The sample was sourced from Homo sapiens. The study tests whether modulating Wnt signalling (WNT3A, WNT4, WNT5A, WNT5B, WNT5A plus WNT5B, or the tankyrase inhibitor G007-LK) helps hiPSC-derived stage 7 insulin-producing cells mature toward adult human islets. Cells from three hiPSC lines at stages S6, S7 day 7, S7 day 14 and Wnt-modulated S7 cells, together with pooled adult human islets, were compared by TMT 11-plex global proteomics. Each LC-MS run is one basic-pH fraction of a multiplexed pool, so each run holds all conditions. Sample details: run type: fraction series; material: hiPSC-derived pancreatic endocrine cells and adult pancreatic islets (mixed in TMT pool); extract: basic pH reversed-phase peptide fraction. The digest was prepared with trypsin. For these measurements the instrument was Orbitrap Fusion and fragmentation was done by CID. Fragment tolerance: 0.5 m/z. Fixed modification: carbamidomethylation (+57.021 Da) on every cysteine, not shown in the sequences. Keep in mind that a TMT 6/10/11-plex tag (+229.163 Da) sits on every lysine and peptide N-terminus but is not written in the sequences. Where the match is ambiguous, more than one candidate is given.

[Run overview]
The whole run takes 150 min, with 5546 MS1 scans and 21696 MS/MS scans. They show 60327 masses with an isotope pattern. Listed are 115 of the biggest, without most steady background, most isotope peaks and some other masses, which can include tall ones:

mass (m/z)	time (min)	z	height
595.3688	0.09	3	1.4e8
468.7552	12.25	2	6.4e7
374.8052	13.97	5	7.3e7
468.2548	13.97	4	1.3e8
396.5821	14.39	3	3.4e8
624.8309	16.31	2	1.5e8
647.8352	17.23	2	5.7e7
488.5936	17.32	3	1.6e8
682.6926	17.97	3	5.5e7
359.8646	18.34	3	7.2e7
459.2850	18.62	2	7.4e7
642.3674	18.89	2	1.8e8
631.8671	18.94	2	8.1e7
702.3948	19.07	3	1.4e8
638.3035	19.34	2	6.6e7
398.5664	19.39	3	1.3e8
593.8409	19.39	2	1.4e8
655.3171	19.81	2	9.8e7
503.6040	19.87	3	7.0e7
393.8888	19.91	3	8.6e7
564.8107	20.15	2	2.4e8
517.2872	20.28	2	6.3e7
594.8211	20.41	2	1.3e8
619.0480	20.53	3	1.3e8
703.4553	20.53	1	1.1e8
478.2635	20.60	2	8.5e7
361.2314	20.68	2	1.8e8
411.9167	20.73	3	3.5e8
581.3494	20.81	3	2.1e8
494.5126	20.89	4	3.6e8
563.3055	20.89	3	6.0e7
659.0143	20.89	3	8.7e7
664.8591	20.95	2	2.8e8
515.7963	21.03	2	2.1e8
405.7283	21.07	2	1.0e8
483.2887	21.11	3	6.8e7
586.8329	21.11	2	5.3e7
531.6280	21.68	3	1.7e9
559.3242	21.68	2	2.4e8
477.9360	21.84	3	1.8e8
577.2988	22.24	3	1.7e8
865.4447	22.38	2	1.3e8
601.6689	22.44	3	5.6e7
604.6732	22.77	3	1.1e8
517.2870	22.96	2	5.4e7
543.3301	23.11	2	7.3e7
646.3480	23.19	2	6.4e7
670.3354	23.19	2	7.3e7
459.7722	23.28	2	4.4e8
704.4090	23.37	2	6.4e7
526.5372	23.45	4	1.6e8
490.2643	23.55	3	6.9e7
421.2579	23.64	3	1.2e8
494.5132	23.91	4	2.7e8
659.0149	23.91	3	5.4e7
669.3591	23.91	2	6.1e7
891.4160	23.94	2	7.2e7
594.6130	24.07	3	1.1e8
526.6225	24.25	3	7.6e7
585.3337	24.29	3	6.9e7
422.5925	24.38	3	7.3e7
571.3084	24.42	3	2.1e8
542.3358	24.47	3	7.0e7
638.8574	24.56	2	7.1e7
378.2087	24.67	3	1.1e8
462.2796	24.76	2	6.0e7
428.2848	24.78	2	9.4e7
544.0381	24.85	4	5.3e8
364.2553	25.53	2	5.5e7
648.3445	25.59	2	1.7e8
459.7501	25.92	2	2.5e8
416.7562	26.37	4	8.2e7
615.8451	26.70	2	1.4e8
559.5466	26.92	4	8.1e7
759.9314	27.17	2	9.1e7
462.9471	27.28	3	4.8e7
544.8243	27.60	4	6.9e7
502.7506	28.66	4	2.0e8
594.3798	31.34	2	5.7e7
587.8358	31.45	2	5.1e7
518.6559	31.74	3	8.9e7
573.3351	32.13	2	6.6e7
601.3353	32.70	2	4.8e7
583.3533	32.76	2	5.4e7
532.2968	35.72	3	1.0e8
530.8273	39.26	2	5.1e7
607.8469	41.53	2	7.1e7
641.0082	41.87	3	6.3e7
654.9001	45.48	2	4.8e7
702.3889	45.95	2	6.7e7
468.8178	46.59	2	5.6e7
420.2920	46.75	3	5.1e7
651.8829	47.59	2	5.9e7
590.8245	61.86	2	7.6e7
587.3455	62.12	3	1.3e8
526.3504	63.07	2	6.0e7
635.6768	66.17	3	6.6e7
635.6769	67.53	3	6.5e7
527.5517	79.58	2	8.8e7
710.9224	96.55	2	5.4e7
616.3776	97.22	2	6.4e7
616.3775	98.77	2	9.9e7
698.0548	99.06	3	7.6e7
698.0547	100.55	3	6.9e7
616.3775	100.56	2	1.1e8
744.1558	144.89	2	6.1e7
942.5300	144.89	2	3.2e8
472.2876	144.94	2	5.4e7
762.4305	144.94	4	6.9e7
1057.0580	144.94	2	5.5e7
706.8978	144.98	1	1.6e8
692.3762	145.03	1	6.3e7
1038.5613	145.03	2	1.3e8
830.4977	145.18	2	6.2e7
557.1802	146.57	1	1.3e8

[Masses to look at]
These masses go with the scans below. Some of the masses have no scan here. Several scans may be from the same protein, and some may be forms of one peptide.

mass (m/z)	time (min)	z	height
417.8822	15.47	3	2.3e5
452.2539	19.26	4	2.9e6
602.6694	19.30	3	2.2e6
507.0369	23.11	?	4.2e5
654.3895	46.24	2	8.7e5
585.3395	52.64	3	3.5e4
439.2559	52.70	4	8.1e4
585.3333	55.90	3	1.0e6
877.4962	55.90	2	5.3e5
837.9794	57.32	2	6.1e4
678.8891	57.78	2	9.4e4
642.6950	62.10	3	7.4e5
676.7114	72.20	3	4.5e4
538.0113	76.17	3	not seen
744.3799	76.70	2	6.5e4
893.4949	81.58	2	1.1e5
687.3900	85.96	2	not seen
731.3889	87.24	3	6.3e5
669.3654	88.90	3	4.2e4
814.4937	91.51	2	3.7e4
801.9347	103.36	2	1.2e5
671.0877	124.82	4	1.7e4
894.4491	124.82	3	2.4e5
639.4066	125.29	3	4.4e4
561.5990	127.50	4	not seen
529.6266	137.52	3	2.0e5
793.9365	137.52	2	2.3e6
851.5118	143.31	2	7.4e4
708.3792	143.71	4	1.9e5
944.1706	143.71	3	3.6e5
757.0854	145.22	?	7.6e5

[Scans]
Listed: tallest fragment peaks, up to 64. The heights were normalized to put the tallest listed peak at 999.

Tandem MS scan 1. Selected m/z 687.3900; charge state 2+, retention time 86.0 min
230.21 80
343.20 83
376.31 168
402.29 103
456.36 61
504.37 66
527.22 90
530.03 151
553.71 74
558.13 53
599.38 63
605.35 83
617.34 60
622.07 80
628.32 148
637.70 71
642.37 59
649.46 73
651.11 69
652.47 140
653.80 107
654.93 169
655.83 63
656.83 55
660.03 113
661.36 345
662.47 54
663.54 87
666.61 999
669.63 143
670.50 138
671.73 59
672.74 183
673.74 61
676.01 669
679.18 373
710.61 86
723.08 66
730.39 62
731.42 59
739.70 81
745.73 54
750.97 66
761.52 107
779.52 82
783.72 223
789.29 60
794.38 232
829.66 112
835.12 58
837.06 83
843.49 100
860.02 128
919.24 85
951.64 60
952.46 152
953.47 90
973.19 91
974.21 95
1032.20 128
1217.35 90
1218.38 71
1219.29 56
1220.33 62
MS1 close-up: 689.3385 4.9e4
Best candidate: not identified

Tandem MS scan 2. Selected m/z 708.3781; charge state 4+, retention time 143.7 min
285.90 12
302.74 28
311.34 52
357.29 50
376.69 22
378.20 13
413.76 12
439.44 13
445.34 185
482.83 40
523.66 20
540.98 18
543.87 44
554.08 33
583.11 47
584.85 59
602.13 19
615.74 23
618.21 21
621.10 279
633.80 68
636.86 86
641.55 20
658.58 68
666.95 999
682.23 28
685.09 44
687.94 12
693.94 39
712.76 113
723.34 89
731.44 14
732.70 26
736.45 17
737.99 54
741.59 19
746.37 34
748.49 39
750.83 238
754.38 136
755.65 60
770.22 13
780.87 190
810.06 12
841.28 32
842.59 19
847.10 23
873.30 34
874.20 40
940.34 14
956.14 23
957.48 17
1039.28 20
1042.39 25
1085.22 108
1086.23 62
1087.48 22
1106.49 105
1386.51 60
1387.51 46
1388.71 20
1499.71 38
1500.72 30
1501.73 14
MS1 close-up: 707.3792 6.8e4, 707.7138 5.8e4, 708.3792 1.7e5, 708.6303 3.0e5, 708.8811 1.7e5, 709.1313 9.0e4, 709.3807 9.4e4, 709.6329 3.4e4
Best candidate: YM(ox)TISDEWDIPEKQPFK
Probability correct: 99%
Other candidates: -
Peak annotations: 693.94 -> b9²⁺ | 723.34 -> y8²⁺ | 748.49 -> y4 | 750.83 -> b10²⁺ | 754.38 -> b4 | 780.87 -> y9²⁺ | 841.28 -> b5 | 873.30 -> y10²⁺ | 1039.28 -> y13²⁺ | 1085.22 -> b7 | 1086.23 -> b7 M+1 | 1106.49 -> b14²⁺ | 1386.51 -> b9 | 1387.51 -> b9 M+1 | 1499.71 -> b10 | 1500.72 -> b10 M+1

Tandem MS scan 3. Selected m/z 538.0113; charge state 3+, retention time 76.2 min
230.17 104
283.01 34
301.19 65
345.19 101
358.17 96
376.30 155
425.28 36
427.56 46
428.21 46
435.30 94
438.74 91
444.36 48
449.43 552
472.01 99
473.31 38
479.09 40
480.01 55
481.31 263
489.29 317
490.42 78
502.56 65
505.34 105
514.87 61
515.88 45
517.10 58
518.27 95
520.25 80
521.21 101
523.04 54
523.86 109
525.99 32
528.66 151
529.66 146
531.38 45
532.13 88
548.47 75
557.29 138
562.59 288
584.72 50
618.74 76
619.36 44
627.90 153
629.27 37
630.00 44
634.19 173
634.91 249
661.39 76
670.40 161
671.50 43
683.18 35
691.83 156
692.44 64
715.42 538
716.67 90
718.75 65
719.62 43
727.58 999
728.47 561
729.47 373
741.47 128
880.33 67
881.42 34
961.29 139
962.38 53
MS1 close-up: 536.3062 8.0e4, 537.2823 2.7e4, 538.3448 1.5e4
Best candidate: DVLLARPELK
Probability correct: 99%
Other candidates: -
Peak annotations: 345.19 -> b1 | 358.17 -> y4²⁺ or y1-H2O | 376.30 -> y1 | 444.36 -> b2 | 449.43 -> b6²⁺ | 472.01 -> y6²⁺ | 489.29 -> y2 | 490.42 -> y2 M+1 | 528.66 -> y7²⁺ | 532.13 -> parent-H2O³⁺ | 557.29 -> b3 | 562.59 -> b8²⁺ | 634.91 -> y9²⁺ | 670.40 -> b4 | 671.50 -> b4 M+1 | 715.42 -> y4 | 741.47 -> b5

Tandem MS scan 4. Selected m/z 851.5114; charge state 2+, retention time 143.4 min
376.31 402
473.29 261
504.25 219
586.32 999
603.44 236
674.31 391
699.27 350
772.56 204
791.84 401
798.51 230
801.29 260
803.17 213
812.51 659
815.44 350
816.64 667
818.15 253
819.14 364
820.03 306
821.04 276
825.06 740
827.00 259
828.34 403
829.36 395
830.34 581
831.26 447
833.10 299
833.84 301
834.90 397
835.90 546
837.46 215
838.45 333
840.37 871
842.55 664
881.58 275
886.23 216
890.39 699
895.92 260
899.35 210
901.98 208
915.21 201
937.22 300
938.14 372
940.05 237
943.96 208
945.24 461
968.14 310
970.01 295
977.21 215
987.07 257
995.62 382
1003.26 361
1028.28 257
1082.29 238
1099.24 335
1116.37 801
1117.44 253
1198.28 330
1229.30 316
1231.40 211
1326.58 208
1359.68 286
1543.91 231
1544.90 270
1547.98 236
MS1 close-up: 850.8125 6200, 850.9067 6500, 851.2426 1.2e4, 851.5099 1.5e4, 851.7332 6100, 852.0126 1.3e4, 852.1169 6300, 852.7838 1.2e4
Best candidate: LGADLLSEAVQK
Probability correct: 99%
Other candidates: -
Peak annotations: 376.31 -> y1 | 504.25 -> y2 | 586.32 -> b4 | 603.44 -> y3 | 674.31 -> y4 | 699.27 -> b5 | 803.17 -> y5 | 812.51 -> b6 | 842.55 -> parent-H2O²⁺ | 890.39 -> y6 | 899.35 -> b7 | 1003.26 -> y7 | 1028.28 -> b8 | 1116.37 -> y8 | 1117.44 -> y8 M+1 | 1231.40 -> y9 | 1326.58 -> b11 | 1359.68 -> y11

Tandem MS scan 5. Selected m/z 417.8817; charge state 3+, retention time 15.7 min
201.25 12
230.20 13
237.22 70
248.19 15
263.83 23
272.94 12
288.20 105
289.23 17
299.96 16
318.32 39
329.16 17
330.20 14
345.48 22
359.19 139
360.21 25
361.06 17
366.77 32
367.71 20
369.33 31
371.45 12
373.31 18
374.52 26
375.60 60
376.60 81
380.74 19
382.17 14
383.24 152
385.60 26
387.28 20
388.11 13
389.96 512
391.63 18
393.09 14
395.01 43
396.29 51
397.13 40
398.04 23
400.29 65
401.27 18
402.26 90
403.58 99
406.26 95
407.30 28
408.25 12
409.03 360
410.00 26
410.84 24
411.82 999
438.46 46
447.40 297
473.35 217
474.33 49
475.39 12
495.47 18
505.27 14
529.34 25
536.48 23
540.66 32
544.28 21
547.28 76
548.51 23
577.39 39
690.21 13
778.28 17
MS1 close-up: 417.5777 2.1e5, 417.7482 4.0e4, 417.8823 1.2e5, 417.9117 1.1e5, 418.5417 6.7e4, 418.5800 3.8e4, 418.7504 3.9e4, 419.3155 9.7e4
Best candidate: no reliable match

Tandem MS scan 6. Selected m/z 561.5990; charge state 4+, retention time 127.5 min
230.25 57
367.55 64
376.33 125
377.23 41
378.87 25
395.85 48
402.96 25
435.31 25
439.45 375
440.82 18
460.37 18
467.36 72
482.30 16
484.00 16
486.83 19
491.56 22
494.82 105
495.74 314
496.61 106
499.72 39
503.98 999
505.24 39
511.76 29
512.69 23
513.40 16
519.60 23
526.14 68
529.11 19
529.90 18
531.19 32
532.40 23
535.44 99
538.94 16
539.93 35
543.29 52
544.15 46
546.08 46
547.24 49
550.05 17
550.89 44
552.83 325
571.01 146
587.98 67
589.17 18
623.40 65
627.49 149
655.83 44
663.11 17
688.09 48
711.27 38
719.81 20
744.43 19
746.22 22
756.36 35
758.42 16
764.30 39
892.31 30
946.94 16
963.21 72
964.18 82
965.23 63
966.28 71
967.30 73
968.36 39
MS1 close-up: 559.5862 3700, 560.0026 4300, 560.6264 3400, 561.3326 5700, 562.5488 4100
Best candidate: LRQQ(deam)LEAAEKQIK
Probability correct: 55%
Other candidates: LRQ(deam)QLEAAEKQIK, 40%
The peaks do not settle the modification site.
Peak annotations (first sequence): 376.33 -> y1 | 377.23 -> y1 M+1 | 535.44 -> b7²⁺ | 552.83 -> y5²⁺ | 571.01 -> b8²⁺ | 587.98 -> y6²⁺ | 627.49 -> b3 | 688.09 -> y8²⁺ | 756.36 -> b4

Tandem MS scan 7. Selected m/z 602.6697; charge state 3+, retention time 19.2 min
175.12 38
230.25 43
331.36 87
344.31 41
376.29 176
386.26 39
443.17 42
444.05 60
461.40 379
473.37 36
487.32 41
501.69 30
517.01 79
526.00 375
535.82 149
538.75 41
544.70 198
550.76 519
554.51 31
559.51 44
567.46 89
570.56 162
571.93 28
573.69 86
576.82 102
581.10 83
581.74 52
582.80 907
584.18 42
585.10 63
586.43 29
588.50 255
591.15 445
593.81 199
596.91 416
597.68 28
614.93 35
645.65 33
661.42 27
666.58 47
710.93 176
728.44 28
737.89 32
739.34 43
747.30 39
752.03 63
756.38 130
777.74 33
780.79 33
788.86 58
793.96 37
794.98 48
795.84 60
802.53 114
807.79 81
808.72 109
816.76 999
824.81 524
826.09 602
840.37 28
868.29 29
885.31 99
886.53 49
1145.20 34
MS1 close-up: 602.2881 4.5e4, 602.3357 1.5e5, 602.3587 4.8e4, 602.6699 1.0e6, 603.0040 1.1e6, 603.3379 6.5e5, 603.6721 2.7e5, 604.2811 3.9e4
Best candidate: RIQEEMEKER
Probability correct: 98%
Other candidates: -
Peak annotations: 175.12 -> y1 | 331.36 -> y3²⁺ | 386.26 -> b1 | 443.17 -> b5²⁺ | 461.40 -> y5²⁺ | 526.00 -> y6²⁺ | 544.70 -> b9³⁺ | 573.69 -> b7²⁺ | 596.91 -> parent-H2O³⁺ | 661.42 -> y3 | 710.93 -> y9²⁺ | 739.34 -> b4-NH3 | 752.03 -> b8²⁺ | 756.38 -> b4 | 807.79 -> b9-H2O²⁺ or b9-NH3²⁺ | 816.76 -> b9²⁺ | 885.31 -> b5

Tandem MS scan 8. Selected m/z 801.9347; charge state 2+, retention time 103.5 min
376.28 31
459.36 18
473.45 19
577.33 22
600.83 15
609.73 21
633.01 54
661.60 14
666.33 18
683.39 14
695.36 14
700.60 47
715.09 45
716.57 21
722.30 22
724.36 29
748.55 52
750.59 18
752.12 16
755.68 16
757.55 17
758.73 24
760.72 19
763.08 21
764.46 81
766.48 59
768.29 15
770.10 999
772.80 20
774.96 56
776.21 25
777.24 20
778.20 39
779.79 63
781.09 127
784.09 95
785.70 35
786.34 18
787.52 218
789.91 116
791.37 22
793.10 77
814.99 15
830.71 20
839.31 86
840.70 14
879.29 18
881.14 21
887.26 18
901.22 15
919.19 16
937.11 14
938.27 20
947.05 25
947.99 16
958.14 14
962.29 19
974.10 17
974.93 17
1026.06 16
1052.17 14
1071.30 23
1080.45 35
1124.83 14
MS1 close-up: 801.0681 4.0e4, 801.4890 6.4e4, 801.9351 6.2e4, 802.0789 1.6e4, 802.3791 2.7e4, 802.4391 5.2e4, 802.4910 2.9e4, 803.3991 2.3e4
Best candidate: FAEFDQIM(ox)K
Probability correct: 90%
Other candidates: -
Peak annotations: 376.28 -> y1 | 577.33 -> b3 | 724.36 -> b4 | 764.46 -> y4 | 793.10 -> parent-H2O²⁺ | 839.31 -> b5 | 1080.45 -> b7

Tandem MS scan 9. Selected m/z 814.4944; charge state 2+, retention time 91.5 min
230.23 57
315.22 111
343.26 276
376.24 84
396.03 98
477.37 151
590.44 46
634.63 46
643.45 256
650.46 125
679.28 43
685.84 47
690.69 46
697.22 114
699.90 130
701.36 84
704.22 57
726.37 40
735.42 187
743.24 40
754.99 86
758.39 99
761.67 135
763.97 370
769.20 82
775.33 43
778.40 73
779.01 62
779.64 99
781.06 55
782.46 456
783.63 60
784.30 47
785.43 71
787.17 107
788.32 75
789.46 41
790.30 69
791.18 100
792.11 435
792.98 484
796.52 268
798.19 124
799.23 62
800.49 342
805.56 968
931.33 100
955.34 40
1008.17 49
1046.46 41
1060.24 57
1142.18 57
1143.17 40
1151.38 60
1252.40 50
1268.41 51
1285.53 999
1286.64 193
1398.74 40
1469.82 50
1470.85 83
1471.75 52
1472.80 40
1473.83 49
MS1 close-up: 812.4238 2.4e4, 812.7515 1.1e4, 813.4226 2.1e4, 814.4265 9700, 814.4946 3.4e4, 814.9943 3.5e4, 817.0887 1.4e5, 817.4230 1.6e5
Best candidate: IPQELNNITK
Probability correct: 99%
Other candidates: -
Peak annotations: 315.22 -> a1 | 343.26 -> b1 | 376.24 -> y1 | 477.37 -> y2 | 590.44 -> y3 | 643.45 -> y9²⁺ | 679.28 -> b4-H2O | 697.22 -> b4 | 704.22 -> y4 | 805.56 -> parent-H2O²⁺ | 931.33 -> y6 | 1151.38 -> b8 | 1252.40 -> b9 | 1268.41 -> y9-NH3 | 1285.53 -> y9 | 1286.64 -> y9 M+1

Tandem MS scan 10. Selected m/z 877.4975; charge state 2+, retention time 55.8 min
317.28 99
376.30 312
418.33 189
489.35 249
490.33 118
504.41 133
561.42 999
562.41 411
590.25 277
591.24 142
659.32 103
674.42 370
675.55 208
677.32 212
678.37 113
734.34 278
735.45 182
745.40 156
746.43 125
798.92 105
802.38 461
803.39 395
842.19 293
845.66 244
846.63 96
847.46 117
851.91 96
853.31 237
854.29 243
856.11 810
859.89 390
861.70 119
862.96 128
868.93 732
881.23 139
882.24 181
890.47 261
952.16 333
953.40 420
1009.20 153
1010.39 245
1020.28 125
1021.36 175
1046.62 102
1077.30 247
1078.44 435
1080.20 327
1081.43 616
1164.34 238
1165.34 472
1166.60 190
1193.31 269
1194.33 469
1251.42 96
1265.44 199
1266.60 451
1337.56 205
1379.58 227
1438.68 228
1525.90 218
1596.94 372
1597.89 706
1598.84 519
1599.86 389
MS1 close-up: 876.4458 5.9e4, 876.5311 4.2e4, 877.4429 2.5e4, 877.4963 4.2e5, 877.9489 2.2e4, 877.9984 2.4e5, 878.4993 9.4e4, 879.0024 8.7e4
Best candidate: STATSGFAGAIGQK
Probability correct: 99%
Other candidates: -
Peak annotations: 317.28 -> b1 | 376.30 -> y1 | 418.33 -> b2 | 489.35 -> b3 | 504.41 -> y2 | 561.42 -> y3 | 562.41 -> y3 M+1 | 590.25 -> b4 | 591.24 -> b4 M+1 | 659.32 -> b5-H2O | 674.42 -> y4 | 675.55 -> y4 M+1 | 677.32 -> b5 | 678.37 -> b5 M+1 | 734.34 -> b6 | 745.40 -> y5 | 802.38 -> y6 | 881.23 -> b7 | 1077.30 -> y9 | 1164.34 -> y10 | 1265.44 -> y11

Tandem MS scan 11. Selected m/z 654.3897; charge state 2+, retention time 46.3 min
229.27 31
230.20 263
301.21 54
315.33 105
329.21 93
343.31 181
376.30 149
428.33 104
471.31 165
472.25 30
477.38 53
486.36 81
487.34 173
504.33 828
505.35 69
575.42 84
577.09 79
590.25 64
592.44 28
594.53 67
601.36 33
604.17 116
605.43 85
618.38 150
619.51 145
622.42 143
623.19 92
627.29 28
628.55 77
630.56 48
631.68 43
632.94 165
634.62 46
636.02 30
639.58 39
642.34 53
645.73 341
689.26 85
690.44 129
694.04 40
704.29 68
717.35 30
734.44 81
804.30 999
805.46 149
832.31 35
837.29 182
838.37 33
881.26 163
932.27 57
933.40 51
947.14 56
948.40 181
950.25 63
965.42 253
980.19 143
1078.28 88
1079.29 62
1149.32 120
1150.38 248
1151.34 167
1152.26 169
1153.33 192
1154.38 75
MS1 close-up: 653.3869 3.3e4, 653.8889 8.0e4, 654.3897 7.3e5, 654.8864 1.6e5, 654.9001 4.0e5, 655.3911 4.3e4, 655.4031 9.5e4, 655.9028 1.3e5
Best candidate: IQFADQK
Probability correct: 99%
Other candidates: -
Peak annotations: 315.33 -> a1 | 343.31 -> b1 | 376.30 -> y1 | 471.31 -> b2 | 472.25 -> b2 M+1 | 486.36 -> y2-H2O | 487.34 -> y2-NH3 | 504.33 -> y2 | 505.35 -> y2 M+1 | 618.38 -> b3 | 645.73 -> parent-H2O²⁺ | 690.44 -> y4 | 804.30 -> b5 | 805.46 -> b5 M+1 | 965.42 -> y6

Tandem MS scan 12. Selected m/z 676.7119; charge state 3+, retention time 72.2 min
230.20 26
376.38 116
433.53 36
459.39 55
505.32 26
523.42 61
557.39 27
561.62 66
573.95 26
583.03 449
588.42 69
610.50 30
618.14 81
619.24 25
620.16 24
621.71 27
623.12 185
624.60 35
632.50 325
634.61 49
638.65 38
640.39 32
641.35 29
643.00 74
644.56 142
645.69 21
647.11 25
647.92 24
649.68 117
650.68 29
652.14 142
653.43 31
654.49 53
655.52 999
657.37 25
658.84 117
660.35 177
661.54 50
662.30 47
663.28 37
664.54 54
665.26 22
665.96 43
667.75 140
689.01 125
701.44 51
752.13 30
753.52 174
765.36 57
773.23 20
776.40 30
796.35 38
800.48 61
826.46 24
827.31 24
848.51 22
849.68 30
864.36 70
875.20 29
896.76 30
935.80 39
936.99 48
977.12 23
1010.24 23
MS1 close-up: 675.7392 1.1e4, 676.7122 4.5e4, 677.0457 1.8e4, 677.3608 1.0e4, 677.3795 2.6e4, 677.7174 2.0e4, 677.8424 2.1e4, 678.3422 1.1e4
Best candidate: RLGFATSSDVIEM(ox)K
Probability correct: 99%
Other candidates: -
Peak annotations: 376.38 -> y1 | 583.03 -> b9²⁺ | 632.50 -> b10²⁺ | 652.14 -> y3 | 689.01 -> b11²⁺ | 753.52 -> b12²⁺ | 864.36 -> y5

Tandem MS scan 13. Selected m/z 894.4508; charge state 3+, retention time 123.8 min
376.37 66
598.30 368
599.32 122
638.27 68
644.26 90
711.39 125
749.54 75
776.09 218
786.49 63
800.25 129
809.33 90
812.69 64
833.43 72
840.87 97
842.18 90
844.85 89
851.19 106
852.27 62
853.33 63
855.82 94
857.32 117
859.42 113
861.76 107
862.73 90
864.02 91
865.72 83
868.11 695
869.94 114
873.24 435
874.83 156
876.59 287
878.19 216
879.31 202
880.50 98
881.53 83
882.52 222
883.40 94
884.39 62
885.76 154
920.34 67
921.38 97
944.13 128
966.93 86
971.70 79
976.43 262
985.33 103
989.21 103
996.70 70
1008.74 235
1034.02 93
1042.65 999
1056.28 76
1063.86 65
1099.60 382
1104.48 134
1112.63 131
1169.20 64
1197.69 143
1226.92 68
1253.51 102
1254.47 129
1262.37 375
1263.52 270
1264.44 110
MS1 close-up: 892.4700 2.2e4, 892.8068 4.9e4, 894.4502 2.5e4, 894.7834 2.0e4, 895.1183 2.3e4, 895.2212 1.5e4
Best candidate: DLYQEWKECEEDNPVIR
Probability correct: 99%
Other candidates: -
Peak annotations: 598.30 -> y5 | 599.32 -> y5 M+1 | 711.39 -> b7²⁺ | 749.54 -> b4 | 776.09 -> b8²⁺ | 809.33 -> y11²⁺ | 855.82 -> b9²⁺ | 920.34 -> b10²⁺ | 966.93 -> y13²⁺ | 971.70 -> y8 | 985.33 -> b11²⁺ | 1042.65 -> b12²⁺ | 1099.60 -> b13²⁺ | 1112.63 -> y15²⁺ | 1169.20 -> y16²⁺ | 1197.69 -> b15²⁺ | 1254.47 -> b16²⁺

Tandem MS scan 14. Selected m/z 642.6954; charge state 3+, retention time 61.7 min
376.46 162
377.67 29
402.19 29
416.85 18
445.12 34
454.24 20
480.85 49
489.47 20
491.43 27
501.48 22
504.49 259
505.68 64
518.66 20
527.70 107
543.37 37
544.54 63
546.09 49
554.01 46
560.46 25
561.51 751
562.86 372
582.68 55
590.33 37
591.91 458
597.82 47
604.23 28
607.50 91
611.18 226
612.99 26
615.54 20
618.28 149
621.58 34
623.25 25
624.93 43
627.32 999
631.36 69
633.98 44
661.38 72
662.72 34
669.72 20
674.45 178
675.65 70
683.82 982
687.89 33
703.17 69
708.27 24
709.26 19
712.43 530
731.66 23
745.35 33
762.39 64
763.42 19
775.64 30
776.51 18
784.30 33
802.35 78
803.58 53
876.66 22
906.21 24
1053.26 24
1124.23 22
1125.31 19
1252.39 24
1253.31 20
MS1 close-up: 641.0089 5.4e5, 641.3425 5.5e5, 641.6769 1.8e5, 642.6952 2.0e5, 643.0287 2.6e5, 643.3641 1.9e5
Relative to scan 10, this peptide measures about 172.08 Da heavier. Recurring here: that scan's y1, y2, y3 and y4. Moved by the same mass: that scan's b2 to 590.33 (b4 here), b3 to 661.38 (b5 here), b4 to 762.39 (b6 here).
Best candidate: ATSTATSGFAGAIGQK
Probability correct: 99%
Other candidates: -
Peak annotations: 376.46 -> y1 | 402.19 -> b2 | 504.49 -> y2 | 505.68 -> y2 M+1 | 527.70 -> b9²⁺ | 543.37 -> y3-H2O | 561.51 -> y3 | 562.86 -> b10²⁺ | 590.33 -> b4 | 618.28 -> b12-H2O²⁺ or b12-NH3²⁺ | 661.38 -> b5 | 674.45 -> y4 | 683.82 -> b13²⁺ | 762.39 -> b6 | 763.42 -> b6 M+1

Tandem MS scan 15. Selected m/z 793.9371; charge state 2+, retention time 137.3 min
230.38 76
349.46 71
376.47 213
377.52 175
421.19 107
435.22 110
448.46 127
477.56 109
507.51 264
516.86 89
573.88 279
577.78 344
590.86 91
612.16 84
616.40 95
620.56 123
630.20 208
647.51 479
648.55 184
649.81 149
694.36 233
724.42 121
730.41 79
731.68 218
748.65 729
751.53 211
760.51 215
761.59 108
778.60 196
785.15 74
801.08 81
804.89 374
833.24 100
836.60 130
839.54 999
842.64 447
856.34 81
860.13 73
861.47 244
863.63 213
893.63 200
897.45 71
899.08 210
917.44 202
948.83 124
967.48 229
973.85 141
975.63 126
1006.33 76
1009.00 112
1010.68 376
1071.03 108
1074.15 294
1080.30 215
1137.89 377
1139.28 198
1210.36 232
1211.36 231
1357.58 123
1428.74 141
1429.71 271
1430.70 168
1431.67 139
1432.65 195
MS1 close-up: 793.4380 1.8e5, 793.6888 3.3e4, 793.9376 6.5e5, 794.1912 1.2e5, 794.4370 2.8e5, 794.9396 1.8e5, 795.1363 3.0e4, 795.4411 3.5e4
Compared with scan 8, this peptide measures about 16.00 Da lighter. Recurring here: scan 8's b4, b5 and y1. Shifted by that mass: scan 8's y4 to 748.65.
Best candidate: FAEFDQIMK
Probability correct: 99%
Other candidates: -
Peak annotations: 349.46 -> a1 | 376.47 -> y1 | 448.46 -> b2 | 507.51 -> y2 | 620.56 -> y3 | 724.42 -> b4 | 730.41 -> y4-H2O | 748.65 -> y4 | 785.15 -> parent-H2O²⁺ | 839.54 -> b5 | 863.63 -> y5 | 967.48 -> b6 | 1010.68 -> y6

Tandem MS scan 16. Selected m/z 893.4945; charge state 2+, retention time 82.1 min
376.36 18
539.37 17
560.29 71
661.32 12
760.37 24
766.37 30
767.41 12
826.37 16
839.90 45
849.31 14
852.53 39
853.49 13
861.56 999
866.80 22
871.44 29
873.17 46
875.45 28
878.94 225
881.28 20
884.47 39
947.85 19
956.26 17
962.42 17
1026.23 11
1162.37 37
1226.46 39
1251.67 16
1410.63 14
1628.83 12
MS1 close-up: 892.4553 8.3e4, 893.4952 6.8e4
Best candidate: SQDTVLM(ox)NLYK
Probability correct: 90%
Other candidates: -
Peak annotations: 539.37 -> y2 | 560.29 -> b3 | 661.32 -> b4 | 760.37 -> b5 | 766.37 -> y4 | 767.41 -> y4 M+1 | 884.47 -> parent-H2O²⁺ | 1226.46 -> y8 | 1410.63 -> b10

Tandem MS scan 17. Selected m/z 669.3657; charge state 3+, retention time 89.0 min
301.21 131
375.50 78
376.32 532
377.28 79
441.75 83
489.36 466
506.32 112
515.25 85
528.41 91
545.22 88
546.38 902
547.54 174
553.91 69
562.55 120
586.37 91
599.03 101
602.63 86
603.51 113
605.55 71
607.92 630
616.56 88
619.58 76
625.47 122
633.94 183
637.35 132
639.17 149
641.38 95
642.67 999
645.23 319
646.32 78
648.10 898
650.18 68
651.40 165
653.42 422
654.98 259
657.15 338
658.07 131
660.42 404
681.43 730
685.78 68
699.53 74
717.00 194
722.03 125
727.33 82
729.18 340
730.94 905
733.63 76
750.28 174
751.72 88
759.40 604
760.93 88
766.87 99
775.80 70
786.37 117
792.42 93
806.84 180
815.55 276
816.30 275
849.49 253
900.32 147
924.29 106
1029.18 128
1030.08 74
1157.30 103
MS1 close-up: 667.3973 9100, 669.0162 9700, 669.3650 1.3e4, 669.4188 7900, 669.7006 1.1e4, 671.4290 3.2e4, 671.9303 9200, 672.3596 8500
Best candidate: APGMNSLEQGM(ox)VGLK
Probability correct: 99%
Other candidates: -
Peak annotations: 301.21 -> b1 | 376.32 -> y1 | 377.28 -> y1 M+1 | 441.75 -> b7-H2O²⁺ | 489.36 -> y2 | 506.32 -> b8-H2O²⁺ | 515.25 -> b8²⁺ | 528.41 -> y3-H2O | 546.38 -> y3 | 547.54 -> y3 M+1 | 553.91 -> y8²⁺ | 586.37 -> b4 | 599.03 -> b10-H2O²⁺ | 607.92 -> b10²⁺ | 681.43 -> b11²⁺ | 722.03 -> b12-H2O²⁺ | 730.94 -> b12²⁺ | 759.40 -> b13²⁺ | 792.42 -> y5 | 849.49 -> y6

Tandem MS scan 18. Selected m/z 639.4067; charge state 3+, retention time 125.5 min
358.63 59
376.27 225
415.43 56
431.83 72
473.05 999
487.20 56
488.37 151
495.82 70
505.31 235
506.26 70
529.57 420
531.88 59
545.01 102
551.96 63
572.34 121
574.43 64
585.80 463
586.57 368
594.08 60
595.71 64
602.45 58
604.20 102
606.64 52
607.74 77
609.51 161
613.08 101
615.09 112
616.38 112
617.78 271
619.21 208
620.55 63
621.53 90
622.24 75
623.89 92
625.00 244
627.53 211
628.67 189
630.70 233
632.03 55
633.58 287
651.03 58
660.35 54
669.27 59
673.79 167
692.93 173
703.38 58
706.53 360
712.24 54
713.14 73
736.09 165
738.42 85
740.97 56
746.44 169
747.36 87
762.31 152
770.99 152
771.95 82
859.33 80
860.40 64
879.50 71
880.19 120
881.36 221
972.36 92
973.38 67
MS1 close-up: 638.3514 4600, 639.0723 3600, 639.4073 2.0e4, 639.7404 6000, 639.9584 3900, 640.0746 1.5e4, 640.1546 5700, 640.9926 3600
Best candidate: KELDILLQEK
Probability correct: 99%
Other candidates: -
Peak annotations: 376.27 -> y1 | 473.05 -> b4²⁺ | 488.37 -> y2-NH3 | 505.31 -> y2 | 506.26 -> y2 M+1 | 529.57 -> b5²⁺ | 585.80 -> b6²⁺ | 616.38 -> y3-NH3 | 706.53 -> b8²⁺ | 746.44 -> y4 | 747.36 -> y4 M+1 | 770.99 -> b9²⁺

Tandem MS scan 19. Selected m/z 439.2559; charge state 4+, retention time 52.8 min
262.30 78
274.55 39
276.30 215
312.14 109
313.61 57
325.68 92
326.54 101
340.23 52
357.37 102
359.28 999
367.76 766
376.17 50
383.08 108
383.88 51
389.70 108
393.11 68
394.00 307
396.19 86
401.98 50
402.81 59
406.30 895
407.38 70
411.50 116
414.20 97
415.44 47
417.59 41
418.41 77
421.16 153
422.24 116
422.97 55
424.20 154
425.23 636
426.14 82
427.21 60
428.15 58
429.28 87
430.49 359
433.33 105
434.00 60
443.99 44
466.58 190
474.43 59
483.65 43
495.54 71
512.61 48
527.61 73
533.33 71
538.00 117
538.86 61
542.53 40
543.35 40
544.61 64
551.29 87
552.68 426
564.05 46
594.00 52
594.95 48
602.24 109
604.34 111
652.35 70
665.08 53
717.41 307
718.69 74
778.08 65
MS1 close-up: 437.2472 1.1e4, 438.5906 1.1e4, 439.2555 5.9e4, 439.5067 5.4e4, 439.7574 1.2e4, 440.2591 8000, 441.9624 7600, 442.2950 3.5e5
Best candidate: ALHVDLSHNLIHR
Probability correct: 98%
Other candidates: -
Peak annotations: 276.30 -> b3²⁺ | 312.14 -> y2 | 325.68 -> b4²⁺ | 383.08 -> b5²⁺ | 406.30 -> b9³⁺ | 414.20 -> b2 | 425.23 -> y3 | 426.14 -> y3 M+1 | 533.33 -> b3-H2O | 551.29 -> b3 | 552.68 -> y9²⁺ | 602.24 -> y10²⁺ | 652.35 -> y5

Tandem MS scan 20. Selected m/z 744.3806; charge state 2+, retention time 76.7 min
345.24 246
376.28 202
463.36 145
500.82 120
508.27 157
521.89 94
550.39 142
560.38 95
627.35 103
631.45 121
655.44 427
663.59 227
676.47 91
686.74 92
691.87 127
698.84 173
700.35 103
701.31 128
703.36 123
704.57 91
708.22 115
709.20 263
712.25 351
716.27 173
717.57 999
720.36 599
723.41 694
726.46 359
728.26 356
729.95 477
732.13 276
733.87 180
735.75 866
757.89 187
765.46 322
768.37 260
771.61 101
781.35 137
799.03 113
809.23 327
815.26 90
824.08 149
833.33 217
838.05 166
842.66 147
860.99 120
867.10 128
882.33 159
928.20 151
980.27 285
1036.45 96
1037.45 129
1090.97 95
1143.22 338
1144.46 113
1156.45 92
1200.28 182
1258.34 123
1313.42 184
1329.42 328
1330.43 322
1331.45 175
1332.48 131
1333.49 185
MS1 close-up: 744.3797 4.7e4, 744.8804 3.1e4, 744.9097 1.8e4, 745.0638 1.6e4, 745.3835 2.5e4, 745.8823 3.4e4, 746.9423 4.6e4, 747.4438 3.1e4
Best candidate: DYFLNCSALR
Probability correct: 99%
Other candidates: -
Peak annotations: 345.24 -> b1 | 508.27 -> b2 | 627.35 -> a3 | 655.44 -> b3 | 703.36 -> y6-NH3 | 720.36 -> y6 | 735.75 -> parent-H2O²⁺ | 768.37 -> b4 | 833.33 -> y7 | 882.33 -> b5 | 980.27 -> y8 | 1143.22 -> y9 | 1313.42 -> b9

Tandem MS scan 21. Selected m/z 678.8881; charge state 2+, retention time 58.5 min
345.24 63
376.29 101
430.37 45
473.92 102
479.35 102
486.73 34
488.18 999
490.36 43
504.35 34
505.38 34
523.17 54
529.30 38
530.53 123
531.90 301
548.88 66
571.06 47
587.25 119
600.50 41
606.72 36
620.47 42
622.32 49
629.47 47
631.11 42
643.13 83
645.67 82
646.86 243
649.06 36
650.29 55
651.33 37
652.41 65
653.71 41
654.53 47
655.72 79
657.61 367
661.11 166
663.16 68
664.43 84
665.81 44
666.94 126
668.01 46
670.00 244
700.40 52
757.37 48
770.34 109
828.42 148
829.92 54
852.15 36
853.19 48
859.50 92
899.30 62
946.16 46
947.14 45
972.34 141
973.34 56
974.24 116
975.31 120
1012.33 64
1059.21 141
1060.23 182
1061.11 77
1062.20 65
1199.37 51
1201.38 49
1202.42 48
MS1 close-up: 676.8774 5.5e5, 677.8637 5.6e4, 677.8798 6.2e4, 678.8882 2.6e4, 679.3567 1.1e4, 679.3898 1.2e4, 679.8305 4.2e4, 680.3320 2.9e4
Best candidate: DLELGAPVASR
Probability correct: 99%
Other candidates: -
Peak annotations: 345.24 -> b1 | 430.37 -> a2 | 529.30 -> y5 | 587.25 -> b3 | 657.61 -> y7 | 670.00 -> parent-H2O²⁺ | 700.40 -> b4 | 757.37 -> b5 | 770.34 -> y8 | 828.42 -> b6 | 899.30 -> y9

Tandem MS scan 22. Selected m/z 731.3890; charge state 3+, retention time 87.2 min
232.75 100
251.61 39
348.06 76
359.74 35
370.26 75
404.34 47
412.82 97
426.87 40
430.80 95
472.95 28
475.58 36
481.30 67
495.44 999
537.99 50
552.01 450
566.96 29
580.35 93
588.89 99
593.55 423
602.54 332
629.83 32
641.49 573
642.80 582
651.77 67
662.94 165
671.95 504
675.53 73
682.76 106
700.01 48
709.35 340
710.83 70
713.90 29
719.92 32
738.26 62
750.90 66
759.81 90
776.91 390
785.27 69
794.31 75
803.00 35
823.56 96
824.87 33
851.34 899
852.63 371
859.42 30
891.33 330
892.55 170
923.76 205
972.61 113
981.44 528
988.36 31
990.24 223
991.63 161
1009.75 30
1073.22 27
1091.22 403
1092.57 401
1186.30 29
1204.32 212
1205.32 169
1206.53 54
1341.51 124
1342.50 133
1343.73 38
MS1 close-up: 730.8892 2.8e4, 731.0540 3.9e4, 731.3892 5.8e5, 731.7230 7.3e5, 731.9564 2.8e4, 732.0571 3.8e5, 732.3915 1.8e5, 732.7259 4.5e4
Best candidate: EAPNPIHLTVDTSLQN(deam)GR
Probability correct: 95%
Other candidates: -
Peak annotations: 495.44 -> y9²⁺ | 602.54 -> y11²⁺ | 709.35 -> b11²⁺ | 738.26 -> b5 | 759.81 -> b12²⁺ | 803.00 -> b13²⁺ | 851.34 -> b6 | 859.42 -> b14²⁺ | 891.33 -> y8 | 923.76 -> b15²⁺ | 981.44 -> b16²⁺ | 988.36 -> b7 | 990.24 -> y9 | 1091.22 -> y10 | 1204.32 -> y11 | 1205.32 -> y11 M+1 | 1341.51 -> y12

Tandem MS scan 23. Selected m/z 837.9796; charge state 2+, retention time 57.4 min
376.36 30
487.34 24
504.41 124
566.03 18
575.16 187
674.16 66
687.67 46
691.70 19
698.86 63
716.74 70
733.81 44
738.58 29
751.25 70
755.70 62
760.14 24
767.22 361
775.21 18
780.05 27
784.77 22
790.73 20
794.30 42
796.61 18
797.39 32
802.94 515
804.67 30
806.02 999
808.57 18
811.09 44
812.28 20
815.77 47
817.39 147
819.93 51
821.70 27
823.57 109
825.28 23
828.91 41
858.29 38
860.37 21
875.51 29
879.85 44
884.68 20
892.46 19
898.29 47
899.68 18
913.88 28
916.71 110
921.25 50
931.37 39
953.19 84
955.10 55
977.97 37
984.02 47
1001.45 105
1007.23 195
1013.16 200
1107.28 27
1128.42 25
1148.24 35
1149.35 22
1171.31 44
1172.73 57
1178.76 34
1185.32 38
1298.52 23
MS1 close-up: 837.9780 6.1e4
Best candidate: M(ox)IGPTIPTDQK
Probability correct: 90%
Other candidates: -
Peak annotations: 376.36 -> y1 | 487.34 -> y2-NH3 | 504.41 -> y2 | 817.39 -> y5

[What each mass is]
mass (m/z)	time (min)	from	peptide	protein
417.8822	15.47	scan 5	unlabelled	-
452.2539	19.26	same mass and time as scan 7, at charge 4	RIQEEMEKER	MYO6
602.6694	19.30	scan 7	RIQEEMEKER	MYO6
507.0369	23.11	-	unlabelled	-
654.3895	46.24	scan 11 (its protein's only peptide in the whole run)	IQFADQK	AHCYL2 (rests on one peptide)
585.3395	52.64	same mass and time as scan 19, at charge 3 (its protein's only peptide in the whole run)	ALHVDLSHNLIHR	TSKU (rests on one peptide)
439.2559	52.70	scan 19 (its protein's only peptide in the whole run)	ALHVDLSHNLIHR	TSKU (rests on one peptide)
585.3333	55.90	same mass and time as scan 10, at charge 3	STATSGFAGAIGQK	HSD17B4
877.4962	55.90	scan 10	STATSGFAGAIGQK	HSD17B4
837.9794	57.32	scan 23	M(ox)IGPTIPTDQK	MTNAP1
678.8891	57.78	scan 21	DLELGAPVASR	SHROOM3
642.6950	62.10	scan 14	ATSTATSGFAGAIGQK	HSD17B4
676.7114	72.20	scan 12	RLGFATSSDVIEM(ox)K	MTREX
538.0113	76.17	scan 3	DVLLARPELK	DHX32
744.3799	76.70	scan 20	DYFLNCSALR	DHX32
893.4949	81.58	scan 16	SQDTVLM(ox)NLYK	TSR1
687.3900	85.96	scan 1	unlabelled	-
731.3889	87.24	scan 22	EAPNPIHLTVDTSLQN(deam)GR	EIF3F
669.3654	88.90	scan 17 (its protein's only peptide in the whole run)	APGMNSLEQGM(ox)VGLK	YTHDF1 (rests on one peptide)
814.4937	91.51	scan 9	IPQELNNITK	RBM27
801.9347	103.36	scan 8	FAEFDQIM(ox)K	MYO6
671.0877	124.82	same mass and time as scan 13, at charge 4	DLYQEWKECEEDNPVIR	KIF13B
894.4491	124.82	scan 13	DLYQEWKECEEDNPVIR	KIF13B
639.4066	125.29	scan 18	KELDILLQEK	DHX36
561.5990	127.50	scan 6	LRQQ(deam)LEAAEKQIK (site uncertain)	CLIP1
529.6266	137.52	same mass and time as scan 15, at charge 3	FAEFDQIMK	MYO6
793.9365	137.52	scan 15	FAEFDQIMK	MYO6
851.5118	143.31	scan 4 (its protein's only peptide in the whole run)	LGADLLSEAVQK	DDX59 (rests on one peptide)
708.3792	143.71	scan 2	YM(ox)TISDEWDIPEKQPFK	EIF3B
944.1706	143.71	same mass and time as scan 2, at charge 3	YM(ox)TISDEWDIPEKQPFK	EIF3B
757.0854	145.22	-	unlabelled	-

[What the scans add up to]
- Scans 3 and 20: 2 peptides of Putative pre-mRNA-splicing factor ATP-dependent RNA helicase DHX32 (DHX32, Q7L7V1). These scans cover residues 203-212 and 573-582 of its 743 residues.
- Scans 7, 8 and 15: 2 peptides of Unconventional myosin-VI (MYO6, Q9UM54). These scans cover residues 763-771 and 928-937 of its 1294 residues.
- Scans 10 and 14: 2 peptides of Peroxisomal multifunctional enzyme type 2 (HSD17B4, P51659). These scans cover residues 316-331 of its 736 residues.